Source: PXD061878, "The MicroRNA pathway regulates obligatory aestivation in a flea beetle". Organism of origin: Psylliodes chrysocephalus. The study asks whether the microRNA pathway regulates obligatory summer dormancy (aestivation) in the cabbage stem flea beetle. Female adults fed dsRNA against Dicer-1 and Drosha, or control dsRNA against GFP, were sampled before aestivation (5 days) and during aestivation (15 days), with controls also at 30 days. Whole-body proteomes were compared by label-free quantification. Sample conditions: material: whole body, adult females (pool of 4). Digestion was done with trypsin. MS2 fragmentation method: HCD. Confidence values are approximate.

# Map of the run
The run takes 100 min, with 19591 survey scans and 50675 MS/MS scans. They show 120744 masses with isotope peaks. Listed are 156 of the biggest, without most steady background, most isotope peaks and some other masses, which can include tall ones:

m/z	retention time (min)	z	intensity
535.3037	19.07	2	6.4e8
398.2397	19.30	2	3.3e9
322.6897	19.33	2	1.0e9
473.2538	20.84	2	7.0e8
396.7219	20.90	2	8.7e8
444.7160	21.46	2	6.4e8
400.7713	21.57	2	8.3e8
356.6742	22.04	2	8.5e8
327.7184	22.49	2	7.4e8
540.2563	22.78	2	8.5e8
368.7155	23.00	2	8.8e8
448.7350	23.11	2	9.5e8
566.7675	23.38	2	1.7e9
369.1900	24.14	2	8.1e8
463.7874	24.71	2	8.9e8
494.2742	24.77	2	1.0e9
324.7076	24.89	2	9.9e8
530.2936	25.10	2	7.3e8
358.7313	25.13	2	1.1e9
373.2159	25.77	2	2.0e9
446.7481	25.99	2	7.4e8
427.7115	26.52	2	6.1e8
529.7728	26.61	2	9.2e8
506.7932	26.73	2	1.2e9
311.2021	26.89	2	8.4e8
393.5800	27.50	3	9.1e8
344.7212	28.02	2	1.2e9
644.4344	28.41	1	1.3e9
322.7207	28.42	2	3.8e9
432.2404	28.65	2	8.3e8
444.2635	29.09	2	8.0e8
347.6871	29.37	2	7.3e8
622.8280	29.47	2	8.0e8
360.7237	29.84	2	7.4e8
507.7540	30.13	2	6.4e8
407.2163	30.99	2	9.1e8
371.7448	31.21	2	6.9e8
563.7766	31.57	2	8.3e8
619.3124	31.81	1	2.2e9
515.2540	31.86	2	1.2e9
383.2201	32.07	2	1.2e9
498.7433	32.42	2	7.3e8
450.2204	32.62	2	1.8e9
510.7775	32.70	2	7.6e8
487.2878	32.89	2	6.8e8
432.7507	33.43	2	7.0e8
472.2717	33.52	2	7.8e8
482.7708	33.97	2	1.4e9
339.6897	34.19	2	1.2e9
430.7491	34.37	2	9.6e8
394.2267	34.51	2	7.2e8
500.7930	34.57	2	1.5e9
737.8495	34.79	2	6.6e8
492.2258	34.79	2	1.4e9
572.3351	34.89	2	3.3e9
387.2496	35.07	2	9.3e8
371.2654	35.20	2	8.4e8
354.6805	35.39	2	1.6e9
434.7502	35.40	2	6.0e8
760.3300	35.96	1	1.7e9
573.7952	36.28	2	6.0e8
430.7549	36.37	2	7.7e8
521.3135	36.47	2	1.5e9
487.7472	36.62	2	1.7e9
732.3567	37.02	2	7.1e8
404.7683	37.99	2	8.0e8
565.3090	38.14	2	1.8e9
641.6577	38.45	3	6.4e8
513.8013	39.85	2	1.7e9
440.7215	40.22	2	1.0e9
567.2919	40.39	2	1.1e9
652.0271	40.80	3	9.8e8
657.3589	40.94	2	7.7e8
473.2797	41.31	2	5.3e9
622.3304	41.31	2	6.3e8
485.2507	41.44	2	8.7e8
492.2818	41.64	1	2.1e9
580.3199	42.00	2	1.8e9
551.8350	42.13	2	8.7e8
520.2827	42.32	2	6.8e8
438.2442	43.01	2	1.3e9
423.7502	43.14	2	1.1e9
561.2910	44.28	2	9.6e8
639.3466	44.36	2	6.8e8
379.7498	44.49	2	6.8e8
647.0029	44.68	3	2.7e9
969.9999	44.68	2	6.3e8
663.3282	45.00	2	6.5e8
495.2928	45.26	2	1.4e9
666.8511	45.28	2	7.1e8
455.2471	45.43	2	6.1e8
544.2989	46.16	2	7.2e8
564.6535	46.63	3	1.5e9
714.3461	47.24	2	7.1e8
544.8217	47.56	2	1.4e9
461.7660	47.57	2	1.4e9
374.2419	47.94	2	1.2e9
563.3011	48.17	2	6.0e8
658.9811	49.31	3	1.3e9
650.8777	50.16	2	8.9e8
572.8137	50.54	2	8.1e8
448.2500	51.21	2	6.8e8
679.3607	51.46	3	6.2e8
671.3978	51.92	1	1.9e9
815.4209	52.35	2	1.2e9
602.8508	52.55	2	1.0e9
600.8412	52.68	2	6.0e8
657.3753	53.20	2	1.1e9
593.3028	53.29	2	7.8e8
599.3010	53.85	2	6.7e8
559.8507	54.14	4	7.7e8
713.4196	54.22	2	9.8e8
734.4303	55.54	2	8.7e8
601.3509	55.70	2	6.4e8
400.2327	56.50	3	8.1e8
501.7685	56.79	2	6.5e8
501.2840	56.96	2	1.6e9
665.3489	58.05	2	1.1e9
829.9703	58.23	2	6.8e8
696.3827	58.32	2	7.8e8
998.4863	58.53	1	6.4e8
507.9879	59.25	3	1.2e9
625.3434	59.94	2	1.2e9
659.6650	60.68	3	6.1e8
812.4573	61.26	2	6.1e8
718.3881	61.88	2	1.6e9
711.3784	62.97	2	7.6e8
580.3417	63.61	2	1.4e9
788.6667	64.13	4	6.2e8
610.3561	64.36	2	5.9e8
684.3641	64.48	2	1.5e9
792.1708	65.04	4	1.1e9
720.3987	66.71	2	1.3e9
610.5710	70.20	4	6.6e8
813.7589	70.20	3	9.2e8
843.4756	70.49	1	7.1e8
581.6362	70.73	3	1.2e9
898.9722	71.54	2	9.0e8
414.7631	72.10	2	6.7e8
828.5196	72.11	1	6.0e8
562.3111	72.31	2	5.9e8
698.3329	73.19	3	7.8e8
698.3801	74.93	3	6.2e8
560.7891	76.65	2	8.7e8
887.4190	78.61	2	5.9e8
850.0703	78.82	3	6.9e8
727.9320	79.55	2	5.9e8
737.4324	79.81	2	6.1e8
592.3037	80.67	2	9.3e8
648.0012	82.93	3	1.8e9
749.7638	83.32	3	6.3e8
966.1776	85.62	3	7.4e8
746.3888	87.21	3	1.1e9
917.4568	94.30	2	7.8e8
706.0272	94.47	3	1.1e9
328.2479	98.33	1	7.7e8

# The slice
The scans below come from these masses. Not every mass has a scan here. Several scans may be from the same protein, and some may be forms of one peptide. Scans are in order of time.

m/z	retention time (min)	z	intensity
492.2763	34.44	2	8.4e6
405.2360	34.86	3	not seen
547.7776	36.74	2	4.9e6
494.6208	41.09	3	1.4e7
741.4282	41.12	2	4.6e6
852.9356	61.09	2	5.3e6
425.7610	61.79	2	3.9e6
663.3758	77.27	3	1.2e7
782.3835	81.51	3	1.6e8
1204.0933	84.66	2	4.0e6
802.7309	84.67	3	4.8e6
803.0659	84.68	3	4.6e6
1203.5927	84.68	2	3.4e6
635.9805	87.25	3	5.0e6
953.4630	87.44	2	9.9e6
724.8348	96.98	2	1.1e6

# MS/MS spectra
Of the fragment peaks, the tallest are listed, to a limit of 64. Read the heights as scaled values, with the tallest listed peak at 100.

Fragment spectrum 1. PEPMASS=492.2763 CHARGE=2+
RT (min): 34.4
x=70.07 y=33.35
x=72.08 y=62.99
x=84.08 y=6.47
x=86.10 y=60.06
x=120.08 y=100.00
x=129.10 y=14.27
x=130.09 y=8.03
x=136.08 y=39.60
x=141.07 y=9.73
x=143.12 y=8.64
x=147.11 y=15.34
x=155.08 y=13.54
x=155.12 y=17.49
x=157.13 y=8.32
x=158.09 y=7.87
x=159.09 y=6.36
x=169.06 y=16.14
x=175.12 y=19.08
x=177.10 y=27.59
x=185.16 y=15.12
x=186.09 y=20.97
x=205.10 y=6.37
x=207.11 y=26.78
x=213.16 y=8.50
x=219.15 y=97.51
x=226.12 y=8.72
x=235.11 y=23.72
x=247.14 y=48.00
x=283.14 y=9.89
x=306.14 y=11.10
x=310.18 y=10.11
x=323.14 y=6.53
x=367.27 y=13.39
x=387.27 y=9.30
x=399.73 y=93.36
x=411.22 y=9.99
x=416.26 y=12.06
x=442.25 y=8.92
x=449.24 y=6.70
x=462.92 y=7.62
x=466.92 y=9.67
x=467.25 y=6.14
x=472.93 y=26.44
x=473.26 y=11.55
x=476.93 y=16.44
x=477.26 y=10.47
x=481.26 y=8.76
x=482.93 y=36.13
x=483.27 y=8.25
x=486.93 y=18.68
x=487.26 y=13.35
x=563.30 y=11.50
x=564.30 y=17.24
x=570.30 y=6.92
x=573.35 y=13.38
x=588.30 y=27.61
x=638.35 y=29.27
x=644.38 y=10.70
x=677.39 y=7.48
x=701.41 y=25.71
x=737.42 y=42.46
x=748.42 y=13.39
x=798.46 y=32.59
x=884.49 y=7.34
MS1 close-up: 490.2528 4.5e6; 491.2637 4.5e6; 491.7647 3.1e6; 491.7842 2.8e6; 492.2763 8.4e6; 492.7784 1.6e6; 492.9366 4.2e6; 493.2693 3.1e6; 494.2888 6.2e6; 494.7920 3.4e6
Proposed sequence: ANPGAWVLR (99%)
Matched peaks: 70.07 imm P; 72.08 imm V; 86.10 imm L/I; 158.09 a(2); 159.09 imm W; 169.06 b(2)-17; 175.12 y(1); 186.09 b(2); 226.12 PGA internal; 283.14 b(3); 323.14 b(4)-17; 387.27 y(3); 399.73 y(7)(2+); 483.27 prec-18(2+); 573.35 y(4); 644.38 y(5); 701.41 y(6); 798.46 y(7)

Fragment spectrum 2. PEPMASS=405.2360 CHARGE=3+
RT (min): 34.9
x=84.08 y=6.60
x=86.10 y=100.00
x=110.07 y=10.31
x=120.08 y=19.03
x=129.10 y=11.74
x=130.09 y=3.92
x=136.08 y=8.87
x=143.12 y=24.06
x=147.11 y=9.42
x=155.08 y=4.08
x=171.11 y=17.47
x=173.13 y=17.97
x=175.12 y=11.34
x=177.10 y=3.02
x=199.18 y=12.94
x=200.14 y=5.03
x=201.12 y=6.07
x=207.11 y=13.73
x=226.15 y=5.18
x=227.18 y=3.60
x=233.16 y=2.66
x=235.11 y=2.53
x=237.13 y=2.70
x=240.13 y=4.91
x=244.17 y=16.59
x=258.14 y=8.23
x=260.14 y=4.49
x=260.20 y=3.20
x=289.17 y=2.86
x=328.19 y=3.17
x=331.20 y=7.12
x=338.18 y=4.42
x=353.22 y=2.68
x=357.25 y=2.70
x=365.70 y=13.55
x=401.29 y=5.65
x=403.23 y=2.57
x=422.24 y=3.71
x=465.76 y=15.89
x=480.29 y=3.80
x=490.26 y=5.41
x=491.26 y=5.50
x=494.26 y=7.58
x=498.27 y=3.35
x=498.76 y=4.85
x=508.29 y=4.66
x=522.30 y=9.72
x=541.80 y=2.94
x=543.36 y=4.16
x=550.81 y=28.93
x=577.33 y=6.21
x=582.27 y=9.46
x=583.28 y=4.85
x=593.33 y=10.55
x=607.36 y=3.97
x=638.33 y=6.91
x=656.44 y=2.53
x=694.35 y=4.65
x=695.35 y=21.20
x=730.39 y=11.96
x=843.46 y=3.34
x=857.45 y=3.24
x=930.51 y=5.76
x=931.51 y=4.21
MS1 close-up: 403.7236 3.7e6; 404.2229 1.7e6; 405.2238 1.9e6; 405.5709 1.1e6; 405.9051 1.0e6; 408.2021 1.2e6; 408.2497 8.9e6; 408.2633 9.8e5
Proposed sequence: LGLSLHVYSPK (99%)
Matched peaks: 84.08 imm K-17; 86.10 imm L/I; 110.07 imm H; 129.10 y(1)-18; 130.09 y(1)-17; 136.08 imm Y; 143.12 a(2); 147.11 y(1); 171.11 b(2); 173.13 LS-28 internal; 201.12 LS internal; 226.15 y(2)-18; 237.13 HV internal; 240.13 GLS-18 internal; 244.17 y(2); 258.14 GLS internal; 331.20 y(3); 338.18 SLH internal; 353.22 b(4)-18; 365.70 y(6)(2+); 422.24 y(7)(2+); 465.76 y(8)(2+); 494.26 y(4); 522.30 y(9)(2+); 541.80 y(10)-18(2+); 550.81 y(10)(2+); 593.33 y(5); 730.39 y(6); 843.46 y(7)

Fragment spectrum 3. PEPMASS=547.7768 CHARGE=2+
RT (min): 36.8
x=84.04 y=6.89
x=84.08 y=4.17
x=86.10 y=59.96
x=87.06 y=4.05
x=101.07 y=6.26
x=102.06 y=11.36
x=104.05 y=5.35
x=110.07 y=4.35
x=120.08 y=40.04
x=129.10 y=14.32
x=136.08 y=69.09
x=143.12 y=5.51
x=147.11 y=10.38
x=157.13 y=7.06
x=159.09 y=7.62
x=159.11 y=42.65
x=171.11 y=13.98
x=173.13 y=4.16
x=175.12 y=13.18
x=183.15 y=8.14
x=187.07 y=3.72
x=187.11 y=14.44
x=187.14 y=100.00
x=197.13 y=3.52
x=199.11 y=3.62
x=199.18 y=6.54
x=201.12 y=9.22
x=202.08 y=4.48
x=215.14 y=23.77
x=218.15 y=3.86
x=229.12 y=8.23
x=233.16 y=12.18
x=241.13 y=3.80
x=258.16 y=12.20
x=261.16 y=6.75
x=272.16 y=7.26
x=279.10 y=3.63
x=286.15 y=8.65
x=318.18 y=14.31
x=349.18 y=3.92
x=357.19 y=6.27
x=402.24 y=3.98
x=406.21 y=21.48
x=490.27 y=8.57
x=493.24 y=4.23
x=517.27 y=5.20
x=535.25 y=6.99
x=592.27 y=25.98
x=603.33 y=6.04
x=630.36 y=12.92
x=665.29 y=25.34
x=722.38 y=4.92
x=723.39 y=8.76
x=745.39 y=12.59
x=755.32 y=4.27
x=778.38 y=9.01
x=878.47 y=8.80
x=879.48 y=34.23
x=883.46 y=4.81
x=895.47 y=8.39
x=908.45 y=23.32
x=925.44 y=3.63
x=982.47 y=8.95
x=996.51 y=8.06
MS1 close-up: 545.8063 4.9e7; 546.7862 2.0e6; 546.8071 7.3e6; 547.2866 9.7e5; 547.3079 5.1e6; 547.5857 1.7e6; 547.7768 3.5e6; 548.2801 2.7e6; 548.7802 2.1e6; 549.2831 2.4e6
Proposed sequence: SVYDLDNIR (99%)
Matched peaks: 86.10 imm L/I; 87.06 imm N; 136.08 imm Y; 159.11 a(2); 175.12 y(1); 187.11 b(2); 402.24 y(3); 517.27 y(4); 630.36 y(5); 745.39 y(6); 908.45 y(7)
Further peaks fit a co-eluting peptide: IGFIGDGSMAK, 2+, precursor 548.28. Ions: 147.11 y(1); 171.11 b(2); 218.15 y(2); 318.18 b(3); 493.24 y(5); 665.29 y(7); 778.38 y(8); 982.47 y(10)

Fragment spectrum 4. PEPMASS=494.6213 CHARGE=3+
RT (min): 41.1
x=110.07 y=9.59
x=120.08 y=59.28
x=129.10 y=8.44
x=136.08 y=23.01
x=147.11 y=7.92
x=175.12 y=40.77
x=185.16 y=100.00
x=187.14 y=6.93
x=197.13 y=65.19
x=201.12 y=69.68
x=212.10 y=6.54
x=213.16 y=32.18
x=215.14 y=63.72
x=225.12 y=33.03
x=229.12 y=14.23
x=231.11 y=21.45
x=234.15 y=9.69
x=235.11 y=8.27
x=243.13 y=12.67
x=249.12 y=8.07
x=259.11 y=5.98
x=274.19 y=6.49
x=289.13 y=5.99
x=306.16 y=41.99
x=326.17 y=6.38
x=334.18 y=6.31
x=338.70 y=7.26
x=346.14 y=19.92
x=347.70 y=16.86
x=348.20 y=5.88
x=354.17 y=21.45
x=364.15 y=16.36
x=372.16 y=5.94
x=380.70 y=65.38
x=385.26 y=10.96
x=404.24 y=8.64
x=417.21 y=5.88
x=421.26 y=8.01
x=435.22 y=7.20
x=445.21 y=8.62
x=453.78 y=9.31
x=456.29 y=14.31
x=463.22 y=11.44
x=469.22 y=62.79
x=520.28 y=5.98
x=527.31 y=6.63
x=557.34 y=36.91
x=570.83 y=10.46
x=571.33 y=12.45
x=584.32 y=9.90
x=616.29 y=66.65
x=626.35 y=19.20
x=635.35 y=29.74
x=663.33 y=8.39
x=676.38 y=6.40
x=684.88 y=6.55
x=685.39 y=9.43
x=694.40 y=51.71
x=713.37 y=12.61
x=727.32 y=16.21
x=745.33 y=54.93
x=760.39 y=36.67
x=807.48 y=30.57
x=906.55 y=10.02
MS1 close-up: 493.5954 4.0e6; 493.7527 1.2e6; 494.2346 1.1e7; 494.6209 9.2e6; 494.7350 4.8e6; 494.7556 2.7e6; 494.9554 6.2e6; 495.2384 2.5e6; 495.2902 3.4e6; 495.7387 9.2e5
Proposed sequence: LVESFVIHTAPIR (99%)
Matched peaks: 110.07 imm H; 120.08 imm F; 175.12 y(1); 185.16 a(2); 213.16 b(2); 334.18 SFV internal; 338.70 y(6)-18(2+); 346.14 ESF-18 internal; 347.70 y(6)(2+); 364.15 ESF internal; 385.26 y(3); 404.24 y(7)(2+); 453.78 y(8)(2+); 456.29 y(4); 463.22 VESF internal; 527.31 y(9)(2+); 557.34 y(5); 570.83 y(10)(2+); 571.33 y(10)(2+)+i; 626.35 y(11)-18(2+); 635.35 y(11)(2+); 684.88 y(12)(2+); 685.39 y(12)(2+)+i; 694.40 y(6); 807.48 y(7); 906.55 y(8)

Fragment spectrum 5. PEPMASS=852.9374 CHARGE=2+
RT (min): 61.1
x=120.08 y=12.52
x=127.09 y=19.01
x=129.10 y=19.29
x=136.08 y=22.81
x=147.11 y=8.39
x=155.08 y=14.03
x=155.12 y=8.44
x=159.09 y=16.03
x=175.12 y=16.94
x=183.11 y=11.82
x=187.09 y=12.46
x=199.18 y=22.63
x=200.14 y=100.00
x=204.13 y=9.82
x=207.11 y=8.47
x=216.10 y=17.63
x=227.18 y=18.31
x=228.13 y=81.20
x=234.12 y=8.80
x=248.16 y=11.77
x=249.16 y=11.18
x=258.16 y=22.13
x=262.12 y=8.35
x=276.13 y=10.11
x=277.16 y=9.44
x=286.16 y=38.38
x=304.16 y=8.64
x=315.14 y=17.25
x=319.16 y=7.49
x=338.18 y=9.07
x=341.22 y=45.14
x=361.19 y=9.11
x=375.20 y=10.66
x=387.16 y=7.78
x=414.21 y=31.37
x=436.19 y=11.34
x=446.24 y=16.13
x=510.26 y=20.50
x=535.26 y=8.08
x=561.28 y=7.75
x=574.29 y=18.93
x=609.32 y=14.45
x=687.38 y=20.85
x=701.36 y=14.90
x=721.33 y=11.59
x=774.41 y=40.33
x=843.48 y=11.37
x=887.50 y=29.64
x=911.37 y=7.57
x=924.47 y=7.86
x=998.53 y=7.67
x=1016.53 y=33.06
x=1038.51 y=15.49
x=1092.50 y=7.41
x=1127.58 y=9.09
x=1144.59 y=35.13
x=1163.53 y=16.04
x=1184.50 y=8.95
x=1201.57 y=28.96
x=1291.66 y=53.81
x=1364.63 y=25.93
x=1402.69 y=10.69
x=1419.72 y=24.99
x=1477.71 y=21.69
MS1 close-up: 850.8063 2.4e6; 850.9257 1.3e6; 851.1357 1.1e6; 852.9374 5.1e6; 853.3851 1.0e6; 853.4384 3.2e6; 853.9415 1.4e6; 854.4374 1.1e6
Proposed sequence: VWQFQELSLQAAER (99%)
Matched peaks: 120.08 imm F; 159.09 imm W; 175.12 y(1); 258.16 a(2); 286.16 b(2); 304.16 y(2); 375.20 y(3); 414.21 b(3); 446.24 y(4); 561.28 b(4); 574.29 y(5); 687.38 y(6); 701.36 y(12)-18(2+); 774.41 y(7); 887.50 y(8); 998.53 y(9)-18; 1016.53 y(9); 1127.58 y(10)-17; 1144.59 y(10); 1291.66 y(11); 1402.69 y(12)-17; 1419.72 y(12)

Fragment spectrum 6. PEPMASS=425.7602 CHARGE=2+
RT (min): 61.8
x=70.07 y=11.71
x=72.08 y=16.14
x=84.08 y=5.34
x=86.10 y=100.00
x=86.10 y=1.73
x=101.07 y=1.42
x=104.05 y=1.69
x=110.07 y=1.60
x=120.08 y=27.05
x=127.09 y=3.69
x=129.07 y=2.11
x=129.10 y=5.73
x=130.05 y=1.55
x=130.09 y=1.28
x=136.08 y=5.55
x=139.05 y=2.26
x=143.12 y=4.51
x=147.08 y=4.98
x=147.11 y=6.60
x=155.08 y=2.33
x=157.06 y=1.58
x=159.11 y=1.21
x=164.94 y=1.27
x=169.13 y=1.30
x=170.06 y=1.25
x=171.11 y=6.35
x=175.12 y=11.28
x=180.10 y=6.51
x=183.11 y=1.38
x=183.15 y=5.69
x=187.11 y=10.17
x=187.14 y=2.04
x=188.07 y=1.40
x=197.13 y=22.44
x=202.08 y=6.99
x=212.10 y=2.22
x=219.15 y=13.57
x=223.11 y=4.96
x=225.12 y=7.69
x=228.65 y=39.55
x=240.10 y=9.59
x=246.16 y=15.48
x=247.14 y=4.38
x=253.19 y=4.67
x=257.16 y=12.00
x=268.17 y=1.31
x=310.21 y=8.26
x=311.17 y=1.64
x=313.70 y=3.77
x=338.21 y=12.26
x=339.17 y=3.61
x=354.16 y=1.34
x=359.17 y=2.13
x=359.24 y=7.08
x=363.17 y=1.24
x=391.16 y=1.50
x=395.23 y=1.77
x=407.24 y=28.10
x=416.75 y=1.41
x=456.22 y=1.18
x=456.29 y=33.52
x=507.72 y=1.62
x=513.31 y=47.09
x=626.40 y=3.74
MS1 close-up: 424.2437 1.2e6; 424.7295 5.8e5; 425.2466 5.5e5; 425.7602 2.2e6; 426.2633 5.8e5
Proposed sequence: [-17.0265]-QLLGPIAR (99%)
Matched peaks: 70.07 imm P; 86.10 imm L/I; 101.07 imm Q; 127.09 GP-28 internal; 143.12 LG-28 internal; 155.08 GP internal; 171.11 LG internal; 175.12 y(1); 197.13 a(2); 225.12 b(2); 228.65 y(4)(2+); 246.16 y(2); 257.16 y(5)(2+); 268.17 LGP internal; 310.21 a(3); 313.70 y(6)(2+); 338.21 b(3); 359.24 y(3); 395.23 b(4); 416.75 prec-18(2+); 456.29 y(4); 513.31 y(5); 626.40 y(6)

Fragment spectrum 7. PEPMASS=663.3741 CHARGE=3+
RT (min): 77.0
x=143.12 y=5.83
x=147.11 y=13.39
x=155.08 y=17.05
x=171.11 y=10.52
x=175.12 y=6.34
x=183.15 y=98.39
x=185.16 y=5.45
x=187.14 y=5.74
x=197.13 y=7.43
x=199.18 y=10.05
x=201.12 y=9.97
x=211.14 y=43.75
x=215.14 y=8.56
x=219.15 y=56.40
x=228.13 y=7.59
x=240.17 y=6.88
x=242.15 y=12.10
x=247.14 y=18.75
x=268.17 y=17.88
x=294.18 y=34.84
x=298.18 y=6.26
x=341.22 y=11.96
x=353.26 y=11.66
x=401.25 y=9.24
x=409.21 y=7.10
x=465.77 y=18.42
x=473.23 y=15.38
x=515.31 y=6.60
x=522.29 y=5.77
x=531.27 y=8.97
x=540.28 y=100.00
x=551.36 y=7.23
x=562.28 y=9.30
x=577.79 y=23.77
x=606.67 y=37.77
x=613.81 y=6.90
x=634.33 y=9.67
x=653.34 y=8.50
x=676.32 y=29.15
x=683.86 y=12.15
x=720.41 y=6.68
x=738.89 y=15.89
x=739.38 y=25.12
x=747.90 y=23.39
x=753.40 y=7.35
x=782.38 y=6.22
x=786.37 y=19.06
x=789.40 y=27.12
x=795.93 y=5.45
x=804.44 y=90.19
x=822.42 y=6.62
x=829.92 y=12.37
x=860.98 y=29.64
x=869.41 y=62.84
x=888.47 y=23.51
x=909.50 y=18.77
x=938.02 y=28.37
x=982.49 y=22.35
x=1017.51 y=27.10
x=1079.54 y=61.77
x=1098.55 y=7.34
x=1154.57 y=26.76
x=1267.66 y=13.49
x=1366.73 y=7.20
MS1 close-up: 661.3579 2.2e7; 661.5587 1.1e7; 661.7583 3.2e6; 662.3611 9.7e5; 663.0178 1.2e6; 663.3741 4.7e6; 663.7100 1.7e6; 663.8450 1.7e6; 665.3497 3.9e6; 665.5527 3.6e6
Proposed sequence: LGPILQVLHEVLNC[+57.0215]NIR (99%)
Matched peaks: 143.12 a(2); 171.11 b(2); 175.12 y(1); 240.17 a(3); 268.17 b(3); 341.22 LQV internal; 551.36 PILQV internal; 562.28 y(4); 577.79 y(9)(2+); 606.67 y(15)(3+); 634.33 y(10)(2+); 676.32 y(5); 683.86 y(11)(2+); 738.89 y(12)-18(2+); 739.38 y(12)-17(2+); 747.90 y(12)(2+); 789.40 y(6); 795.93 y(13)-17(2+); 804.44 y(13)(2+); 860.98 y(14)(2+); 888.47 y(7); 909.50 y(15)(2+); 938.02 y(16)(2+); 1017.51 y(8); 1154.57 y(9); 1267.66 y(10); 1366.73 y(11)
Further peaks fit a co-eluting peptide: VFPLSEMLDFK, 2+, precursor 663.35. Ions: 147.11 y(1); 247.14 b(2); 294.18 y(2); 409.21 y(3); 522.29 y(4); 653.34 y(5); 782.38 y(6); 869.41 y(7); 982.49 y(8); 1079.54 y(9)

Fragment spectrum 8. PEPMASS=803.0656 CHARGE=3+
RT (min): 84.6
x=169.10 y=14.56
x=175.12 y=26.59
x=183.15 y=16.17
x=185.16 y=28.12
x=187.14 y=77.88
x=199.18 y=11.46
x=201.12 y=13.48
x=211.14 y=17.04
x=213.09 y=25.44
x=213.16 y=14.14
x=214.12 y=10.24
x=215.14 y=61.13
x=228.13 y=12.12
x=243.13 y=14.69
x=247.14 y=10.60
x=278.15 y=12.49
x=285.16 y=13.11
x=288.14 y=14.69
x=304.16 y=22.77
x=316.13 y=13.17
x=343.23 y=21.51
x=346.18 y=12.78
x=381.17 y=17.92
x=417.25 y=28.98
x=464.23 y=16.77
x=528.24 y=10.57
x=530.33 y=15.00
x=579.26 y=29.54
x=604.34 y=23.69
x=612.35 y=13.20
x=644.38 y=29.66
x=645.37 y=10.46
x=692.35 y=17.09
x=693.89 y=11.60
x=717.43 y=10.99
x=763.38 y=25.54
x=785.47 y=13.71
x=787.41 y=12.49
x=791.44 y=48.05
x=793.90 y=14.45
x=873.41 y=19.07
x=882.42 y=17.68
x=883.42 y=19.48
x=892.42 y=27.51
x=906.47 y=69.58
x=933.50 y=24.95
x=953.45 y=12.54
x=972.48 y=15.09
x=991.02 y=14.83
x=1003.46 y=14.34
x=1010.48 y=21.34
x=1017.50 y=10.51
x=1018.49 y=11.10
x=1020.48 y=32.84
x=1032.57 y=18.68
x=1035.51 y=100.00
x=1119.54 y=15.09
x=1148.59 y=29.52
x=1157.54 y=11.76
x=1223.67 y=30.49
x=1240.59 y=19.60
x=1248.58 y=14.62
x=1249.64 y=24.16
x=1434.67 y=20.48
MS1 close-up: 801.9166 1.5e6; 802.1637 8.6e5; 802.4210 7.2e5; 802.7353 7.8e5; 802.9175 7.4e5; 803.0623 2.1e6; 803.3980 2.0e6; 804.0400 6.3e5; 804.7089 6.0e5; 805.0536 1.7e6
Proposed sequence: VLGPLDDNEGFTLEDFNLLER selected as M+1 (99%)
Matched peaks: 175.12 y(1); 185.16 a(2); 213.16 b(2); 304.16 y(2); 417.25 y(3); 530.33 y(4); 644.38 y(5); 791.44 y(6); 906.47 y(7); 1010.48 b(10); 1017.50 y(8)-18; 1018.49 y(8)-17; 1020.48 y(17)(2+); 1035.51 y(8); 1148.59 y(9); 1240.59 b(12)-18; 1249.64 y(10)

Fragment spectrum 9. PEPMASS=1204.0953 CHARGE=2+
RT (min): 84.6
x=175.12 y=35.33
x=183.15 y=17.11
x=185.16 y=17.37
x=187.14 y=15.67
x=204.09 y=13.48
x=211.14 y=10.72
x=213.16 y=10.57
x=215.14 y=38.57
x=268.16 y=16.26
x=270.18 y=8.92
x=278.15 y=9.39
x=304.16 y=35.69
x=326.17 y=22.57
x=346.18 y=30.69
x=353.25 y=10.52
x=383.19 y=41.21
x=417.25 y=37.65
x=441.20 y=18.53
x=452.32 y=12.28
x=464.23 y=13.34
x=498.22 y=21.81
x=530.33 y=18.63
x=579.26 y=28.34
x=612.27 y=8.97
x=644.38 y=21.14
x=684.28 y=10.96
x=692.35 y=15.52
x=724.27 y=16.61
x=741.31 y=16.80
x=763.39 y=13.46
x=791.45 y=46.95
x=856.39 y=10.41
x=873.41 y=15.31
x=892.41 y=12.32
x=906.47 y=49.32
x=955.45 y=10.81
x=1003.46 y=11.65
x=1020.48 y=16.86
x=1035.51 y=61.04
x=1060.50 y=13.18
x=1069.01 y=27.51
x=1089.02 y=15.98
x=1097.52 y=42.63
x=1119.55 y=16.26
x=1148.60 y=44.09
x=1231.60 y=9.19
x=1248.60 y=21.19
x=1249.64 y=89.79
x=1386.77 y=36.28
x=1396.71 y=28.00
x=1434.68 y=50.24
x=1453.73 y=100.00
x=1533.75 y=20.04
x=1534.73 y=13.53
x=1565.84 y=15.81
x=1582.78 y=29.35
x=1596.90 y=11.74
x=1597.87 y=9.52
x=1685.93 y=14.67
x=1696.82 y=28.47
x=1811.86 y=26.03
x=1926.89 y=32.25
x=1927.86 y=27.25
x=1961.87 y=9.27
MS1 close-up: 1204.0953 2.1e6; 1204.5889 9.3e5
Proposed sequence: VLGPLDDNEGFTLEDFNLLER selected as M+1 (99%)
Matched peaks: 175.12 y(1); 183.15 PL-28 internal; 185.16 a(2); 187.14 TL-28 internal; 211.14 PL internal; 213.16 b(2); 215.14 TL internal; 268.16 LGP internal; 270.18 b(3); 304.16 y(2); 326.17 PLD internal; 383.19 GPLD internal; 417.25 y(3); 441.20 PLDD internal; 530.33 y(4); 644.38 y(5); 791.45 y(6); 906.47 y(7); 1020.48 y(17)(2+); 1035.51 y(8); 1060.50 y(18)-17(2+); 1069.01 y(18)(2+); 1089.02 y(19)-17(2+); 1097.52 y(19)(2+); 1148.60 y(9); 1249.64 y(10); 1396.71 y(11); 1453.73 y(12); 1582.78 y(13); 1696.82 y(14); 1811.86 y(15); 1926.89 y(16)

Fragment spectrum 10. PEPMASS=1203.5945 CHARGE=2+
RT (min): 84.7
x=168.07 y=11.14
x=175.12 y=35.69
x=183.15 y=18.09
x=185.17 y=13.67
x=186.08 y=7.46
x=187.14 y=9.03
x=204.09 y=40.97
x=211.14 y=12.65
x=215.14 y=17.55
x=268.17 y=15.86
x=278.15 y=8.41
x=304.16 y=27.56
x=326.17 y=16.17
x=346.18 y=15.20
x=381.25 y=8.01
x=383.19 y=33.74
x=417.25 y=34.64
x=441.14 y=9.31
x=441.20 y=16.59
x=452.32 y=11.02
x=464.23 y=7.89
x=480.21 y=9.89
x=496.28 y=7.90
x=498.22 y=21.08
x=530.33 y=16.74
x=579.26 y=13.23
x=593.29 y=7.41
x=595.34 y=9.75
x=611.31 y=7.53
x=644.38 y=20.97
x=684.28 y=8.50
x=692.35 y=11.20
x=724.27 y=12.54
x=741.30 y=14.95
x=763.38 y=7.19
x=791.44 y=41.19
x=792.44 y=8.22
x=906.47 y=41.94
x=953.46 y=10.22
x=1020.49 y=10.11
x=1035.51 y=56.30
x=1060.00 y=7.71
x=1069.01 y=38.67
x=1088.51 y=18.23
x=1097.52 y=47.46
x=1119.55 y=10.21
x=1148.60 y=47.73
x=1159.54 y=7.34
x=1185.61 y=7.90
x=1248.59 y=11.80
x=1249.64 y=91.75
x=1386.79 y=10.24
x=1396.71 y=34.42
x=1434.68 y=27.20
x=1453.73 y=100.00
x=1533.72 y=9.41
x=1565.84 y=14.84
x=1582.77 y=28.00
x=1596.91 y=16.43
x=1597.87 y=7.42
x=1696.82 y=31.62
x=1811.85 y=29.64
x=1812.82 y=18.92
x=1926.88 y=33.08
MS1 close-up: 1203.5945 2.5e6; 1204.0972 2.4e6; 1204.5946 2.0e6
Proposed sequence: VLGPLDDNEGFTLEDFNLLER (99%)
Matched peaks: 175.12 y(1); 183.15 PL-28 internal; 185.17 a(2); 187.14 TL-28 internal; 211.14 PL internal; 215.14 TL internal; 268.17 LGP internal; 304.16 y(2); 326.17 PLD internal; 381.25 LGPL internal; 383.19 GPLD internal; 417.25 y(3); 441.20 PLDD internal; 530.33 y(4); 595.34 b(6); 644.38 y(5); 684.28 PLDDNE internal; 791.44 y(6); 906.47 y(7); 953.46 b(9); 1020.49 y(17)(2+); 1035.51 y(8); 1060.00 y(18)-18(2+); 1069.01 y(18)(2+); 1088.51 y(19)-18(2+); 1097.52 y(19)(2+); 1148.60 y(9); 1249.64 y(10); 1396.71 y(11); 1453.73 y(12); 1582.77 y(13); 1696.82 y(14); 1811.85 y(15); 1926.88 y(16)

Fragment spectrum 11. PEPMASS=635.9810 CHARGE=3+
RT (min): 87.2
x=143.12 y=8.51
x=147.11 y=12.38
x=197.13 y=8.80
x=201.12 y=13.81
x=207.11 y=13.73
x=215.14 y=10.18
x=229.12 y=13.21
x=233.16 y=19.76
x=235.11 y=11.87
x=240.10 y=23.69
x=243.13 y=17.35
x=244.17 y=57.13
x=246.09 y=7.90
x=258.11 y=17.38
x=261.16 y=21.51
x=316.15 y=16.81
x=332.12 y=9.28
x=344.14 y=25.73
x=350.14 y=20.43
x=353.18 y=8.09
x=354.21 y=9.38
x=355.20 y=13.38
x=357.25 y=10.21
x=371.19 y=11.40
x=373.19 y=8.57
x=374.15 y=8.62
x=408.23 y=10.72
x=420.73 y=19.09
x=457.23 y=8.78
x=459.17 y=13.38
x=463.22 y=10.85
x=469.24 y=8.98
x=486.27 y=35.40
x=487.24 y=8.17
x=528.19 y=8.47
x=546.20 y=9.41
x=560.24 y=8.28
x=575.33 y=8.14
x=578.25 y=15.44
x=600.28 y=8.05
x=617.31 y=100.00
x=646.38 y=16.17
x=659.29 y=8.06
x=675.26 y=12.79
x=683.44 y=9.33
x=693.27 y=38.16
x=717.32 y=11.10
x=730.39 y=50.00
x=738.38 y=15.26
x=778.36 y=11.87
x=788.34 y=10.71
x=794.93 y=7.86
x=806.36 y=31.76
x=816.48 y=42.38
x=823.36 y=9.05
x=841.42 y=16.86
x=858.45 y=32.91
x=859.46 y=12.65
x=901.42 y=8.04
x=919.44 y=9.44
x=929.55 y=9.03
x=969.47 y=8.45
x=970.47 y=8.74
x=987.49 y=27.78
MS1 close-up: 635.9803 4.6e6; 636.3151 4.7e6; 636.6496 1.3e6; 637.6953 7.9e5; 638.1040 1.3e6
Proposed sequence: FSDLDDILEQIMNQPK (99%)
Matched peaks: 147.11 y(1); 201.12 DL-28 internal; 207.11 a(2); 215.14 LE-28 internal; 229.12 DL internal; 235.11 b(2); 240.10 EQ-18 internal; 243.13 LE internal; 244.17 y(2); 246.09 MN internal; 258.11 EQ internal; 316.15 SDL internal; 332.12 b(3)-18; 344.14 DLD internal; 350.14 b(3); 353.18 LEQ-18 internal; 354.21 y(3)-18; 355.20 y(3)-17; 371.19 LEQ internal; 374.15 MNQ internal; 457.23 LDDI internal; 459.17 DLDD internal; 463.22 b(4); 469.24 y(4)-17; 486.27 y(4); 560.24 b(5)-18; 578.25 b(5); 600.28 y(5)-17; 617.31 y(5); 675.26 b(6)-18; 693.27 b(6); 730.39 y(6); 778.36 a(7); 788.34 b(7)-18; 806.36 b(7); 841.42 y(7)-17; 858.45 y(7); 901.42 b(8)-18; 919.44 b(8); 970.47 y(8)-17; 987.49 y(8)

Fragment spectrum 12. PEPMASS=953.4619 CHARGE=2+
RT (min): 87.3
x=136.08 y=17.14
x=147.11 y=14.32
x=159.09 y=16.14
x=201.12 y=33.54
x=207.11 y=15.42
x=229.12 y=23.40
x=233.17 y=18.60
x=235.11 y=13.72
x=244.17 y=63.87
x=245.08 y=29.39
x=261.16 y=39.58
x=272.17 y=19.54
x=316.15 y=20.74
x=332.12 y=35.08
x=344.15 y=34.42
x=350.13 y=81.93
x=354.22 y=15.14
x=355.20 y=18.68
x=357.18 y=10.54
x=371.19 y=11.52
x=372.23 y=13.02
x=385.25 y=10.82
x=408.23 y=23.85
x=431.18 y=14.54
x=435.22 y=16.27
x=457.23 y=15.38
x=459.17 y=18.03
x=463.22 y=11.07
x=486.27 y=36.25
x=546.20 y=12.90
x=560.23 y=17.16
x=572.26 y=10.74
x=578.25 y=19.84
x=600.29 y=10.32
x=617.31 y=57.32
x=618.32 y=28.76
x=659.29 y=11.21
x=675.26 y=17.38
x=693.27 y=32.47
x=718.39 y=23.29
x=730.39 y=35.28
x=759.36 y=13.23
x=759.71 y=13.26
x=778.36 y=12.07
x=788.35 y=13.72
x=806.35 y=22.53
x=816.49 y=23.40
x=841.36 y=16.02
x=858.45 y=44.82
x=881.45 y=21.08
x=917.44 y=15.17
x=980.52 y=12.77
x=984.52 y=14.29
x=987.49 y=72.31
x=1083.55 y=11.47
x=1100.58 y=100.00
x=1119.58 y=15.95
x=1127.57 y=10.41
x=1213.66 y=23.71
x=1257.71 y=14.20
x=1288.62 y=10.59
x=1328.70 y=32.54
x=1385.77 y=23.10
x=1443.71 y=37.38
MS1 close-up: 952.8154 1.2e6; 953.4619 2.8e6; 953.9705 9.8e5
The same neutral mass as scan 11, in a different charge state and at about the same time. Shared peaks include that scan's b(7), y(1), y(2), y(4), y(5), y(6), y(7) and y(8).
Proposed sequence: FSDLDDILEQIMNQPK (90%)
Matched peaks: 147.11 y(1); 201.12 DL-28 internal; 207.11 a(2); 229.12 DL internal; 235.11 b(2); 244.17 y(2); 316.15 SDL internal; 332.12 b(3)-18; 344.15 DLD internal; 350.13 b(3); 354.22 y(3)-18; 355.20 y(3)-17; 371.19 LEQ internal; 372.23 y(3); 431.18 SDLD internal; 435.22 a(4); 459.17 DLDD internal; 463.22 b(4); 486.27 y(4); 578.25 b(5); 617.31 y(5); 675.26 b(6)-18; 693.27 b(6); 730.39 y(6); 778.36 a(7); 788.35 b(7)-18; 806.35 b(7); 858.45 y(7); 987.49 y(8); 1083.55 y(9)-17; 1100.58 y(9); 1213.66 y(10); 1328.70 y(11); 1443.71 y(12)

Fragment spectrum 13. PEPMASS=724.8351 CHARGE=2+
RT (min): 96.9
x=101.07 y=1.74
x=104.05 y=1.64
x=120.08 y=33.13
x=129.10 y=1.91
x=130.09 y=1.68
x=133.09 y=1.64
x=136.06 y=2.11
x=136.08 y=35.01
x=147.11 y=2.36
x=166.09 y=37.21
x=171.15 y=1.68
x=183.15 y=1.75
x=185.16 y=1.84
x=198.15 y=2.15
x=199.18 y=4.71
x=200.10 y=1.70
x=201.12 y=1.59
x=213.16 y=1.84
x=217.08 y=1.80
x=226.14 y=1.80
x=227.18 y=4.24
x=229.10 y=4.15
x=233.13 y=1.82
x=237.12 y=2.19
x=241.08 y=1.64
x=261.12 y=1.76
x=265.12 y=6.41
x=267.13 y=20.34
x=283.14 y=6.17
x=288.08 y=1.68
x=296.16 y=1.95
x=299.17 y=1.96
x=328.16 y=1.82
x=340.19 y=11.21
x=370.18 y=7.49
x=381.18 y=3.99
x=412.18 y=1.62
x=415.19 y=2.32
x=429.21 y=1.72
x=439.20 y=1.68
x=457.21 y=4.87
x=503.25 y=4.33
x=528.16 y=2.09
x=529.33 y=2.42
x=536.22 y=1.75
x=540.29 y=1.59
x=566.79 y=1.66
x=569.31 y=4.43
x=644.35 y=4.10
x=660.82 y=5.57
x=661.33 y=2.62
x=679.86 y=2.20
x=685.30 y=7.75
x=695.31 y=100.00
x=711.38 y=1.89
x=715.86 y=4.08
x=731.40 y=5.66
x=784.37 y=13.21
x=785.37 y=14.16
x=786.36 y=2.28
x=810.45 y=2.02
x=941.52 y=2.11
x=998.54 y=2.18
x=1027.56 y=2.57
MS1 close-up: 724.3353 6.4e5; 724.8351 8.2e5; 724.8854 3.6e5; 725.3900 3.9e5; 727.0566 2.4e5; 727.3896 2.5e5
Proposed sequence: no reliable match

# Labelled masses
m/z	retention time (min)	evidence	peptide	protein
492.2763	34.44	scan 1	ANPGAWVLR	UDP-glucose:glycoprotein glucosyltransferase (A0A9P0GAM0)
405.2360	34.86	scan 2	LGLSLHVYSPK	UDP-glucose:glycoprotein glucosyltransferase (A0A9P0GAM0)
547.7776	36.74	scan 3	SVYDLDNIR	UDP-glucose:glycoprotein glucosyltransferase (A0A9P0GAM0)
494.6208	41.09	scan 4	LVESFVIHTAPIR	UDP-glucose:glycoprotein glucosyltransferase (A0A9P0GAM0)
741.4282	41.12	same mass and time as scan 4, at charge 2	LVESFVIHTAPIR	UDP-glucose:glycoprotein glucosyltransferase (A0A9P0GAM0)
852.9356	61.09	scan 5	VWQFQELSLQAAER	UDP-glucose:glycoprotein glucosyltransferase (A0A9P0GAM0)
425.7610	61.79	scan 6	[-17.0265]-QLLGPIAR	UDP-glucose:glycoprotein glucosyltransferase (A0A9P0GAM0)
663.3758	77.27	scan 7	LGPILQVLHEVLNC[+57.0215]NIR	UDP-glucose:glycoprotein glucosyltransferase (A0A9P0GAM0)
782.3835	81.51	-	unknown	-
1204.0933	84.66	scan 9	VLGPLDDNEGFTLEDFNLLER selected as M+1	UDP-glucose:glycoprotein glucosyltransferase (A0A9P0GAM0)
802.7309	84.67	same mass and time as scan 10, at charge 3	VLGPLDDNEGFTLEDFNLLER	UDP-glucose:glycoprotein glucosyltransferase (A0A9P0GAM0)
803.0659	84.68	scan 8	VLGPLDDNEGFTLEDFNLLER selected as M+1	UDP-glucose:glycoprotein glucosyltransferase (A0A9P0GAM0)
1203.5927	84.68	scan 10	VLGPLDDNEGFTLEDFNLLER	UDP-glucose:glycoprotein glucosyltransferase (A0A9P0GAM0)
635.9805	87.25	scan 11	FSDLDDILEQIMNQPK	UDP-glucose:glycoprotein glucosyltransferase (A0A9P0GAM0)
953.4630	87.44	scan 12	FSDLDDILEQIMNQPK	UDP-glucose:glycoprotein glucosyltransferase (A0A9P0GAM0)
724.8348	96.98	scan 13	unknown	-

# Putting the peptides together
- Scans 1, 2, 3, 4, 5, 6, 7, 8, 9, 10, 11 and 12: 9 peptides of UDP-glucose:glycoprotein glucosyltransferase (PSYICH_LOCUS4125, A0A9P0GAM0). These scans cover residues 102-112, 301-314, 499-511, 653-668, 860-880, 966-982, 1016-1023, 1050-1058 and 1121-1129 of its 1510 residues.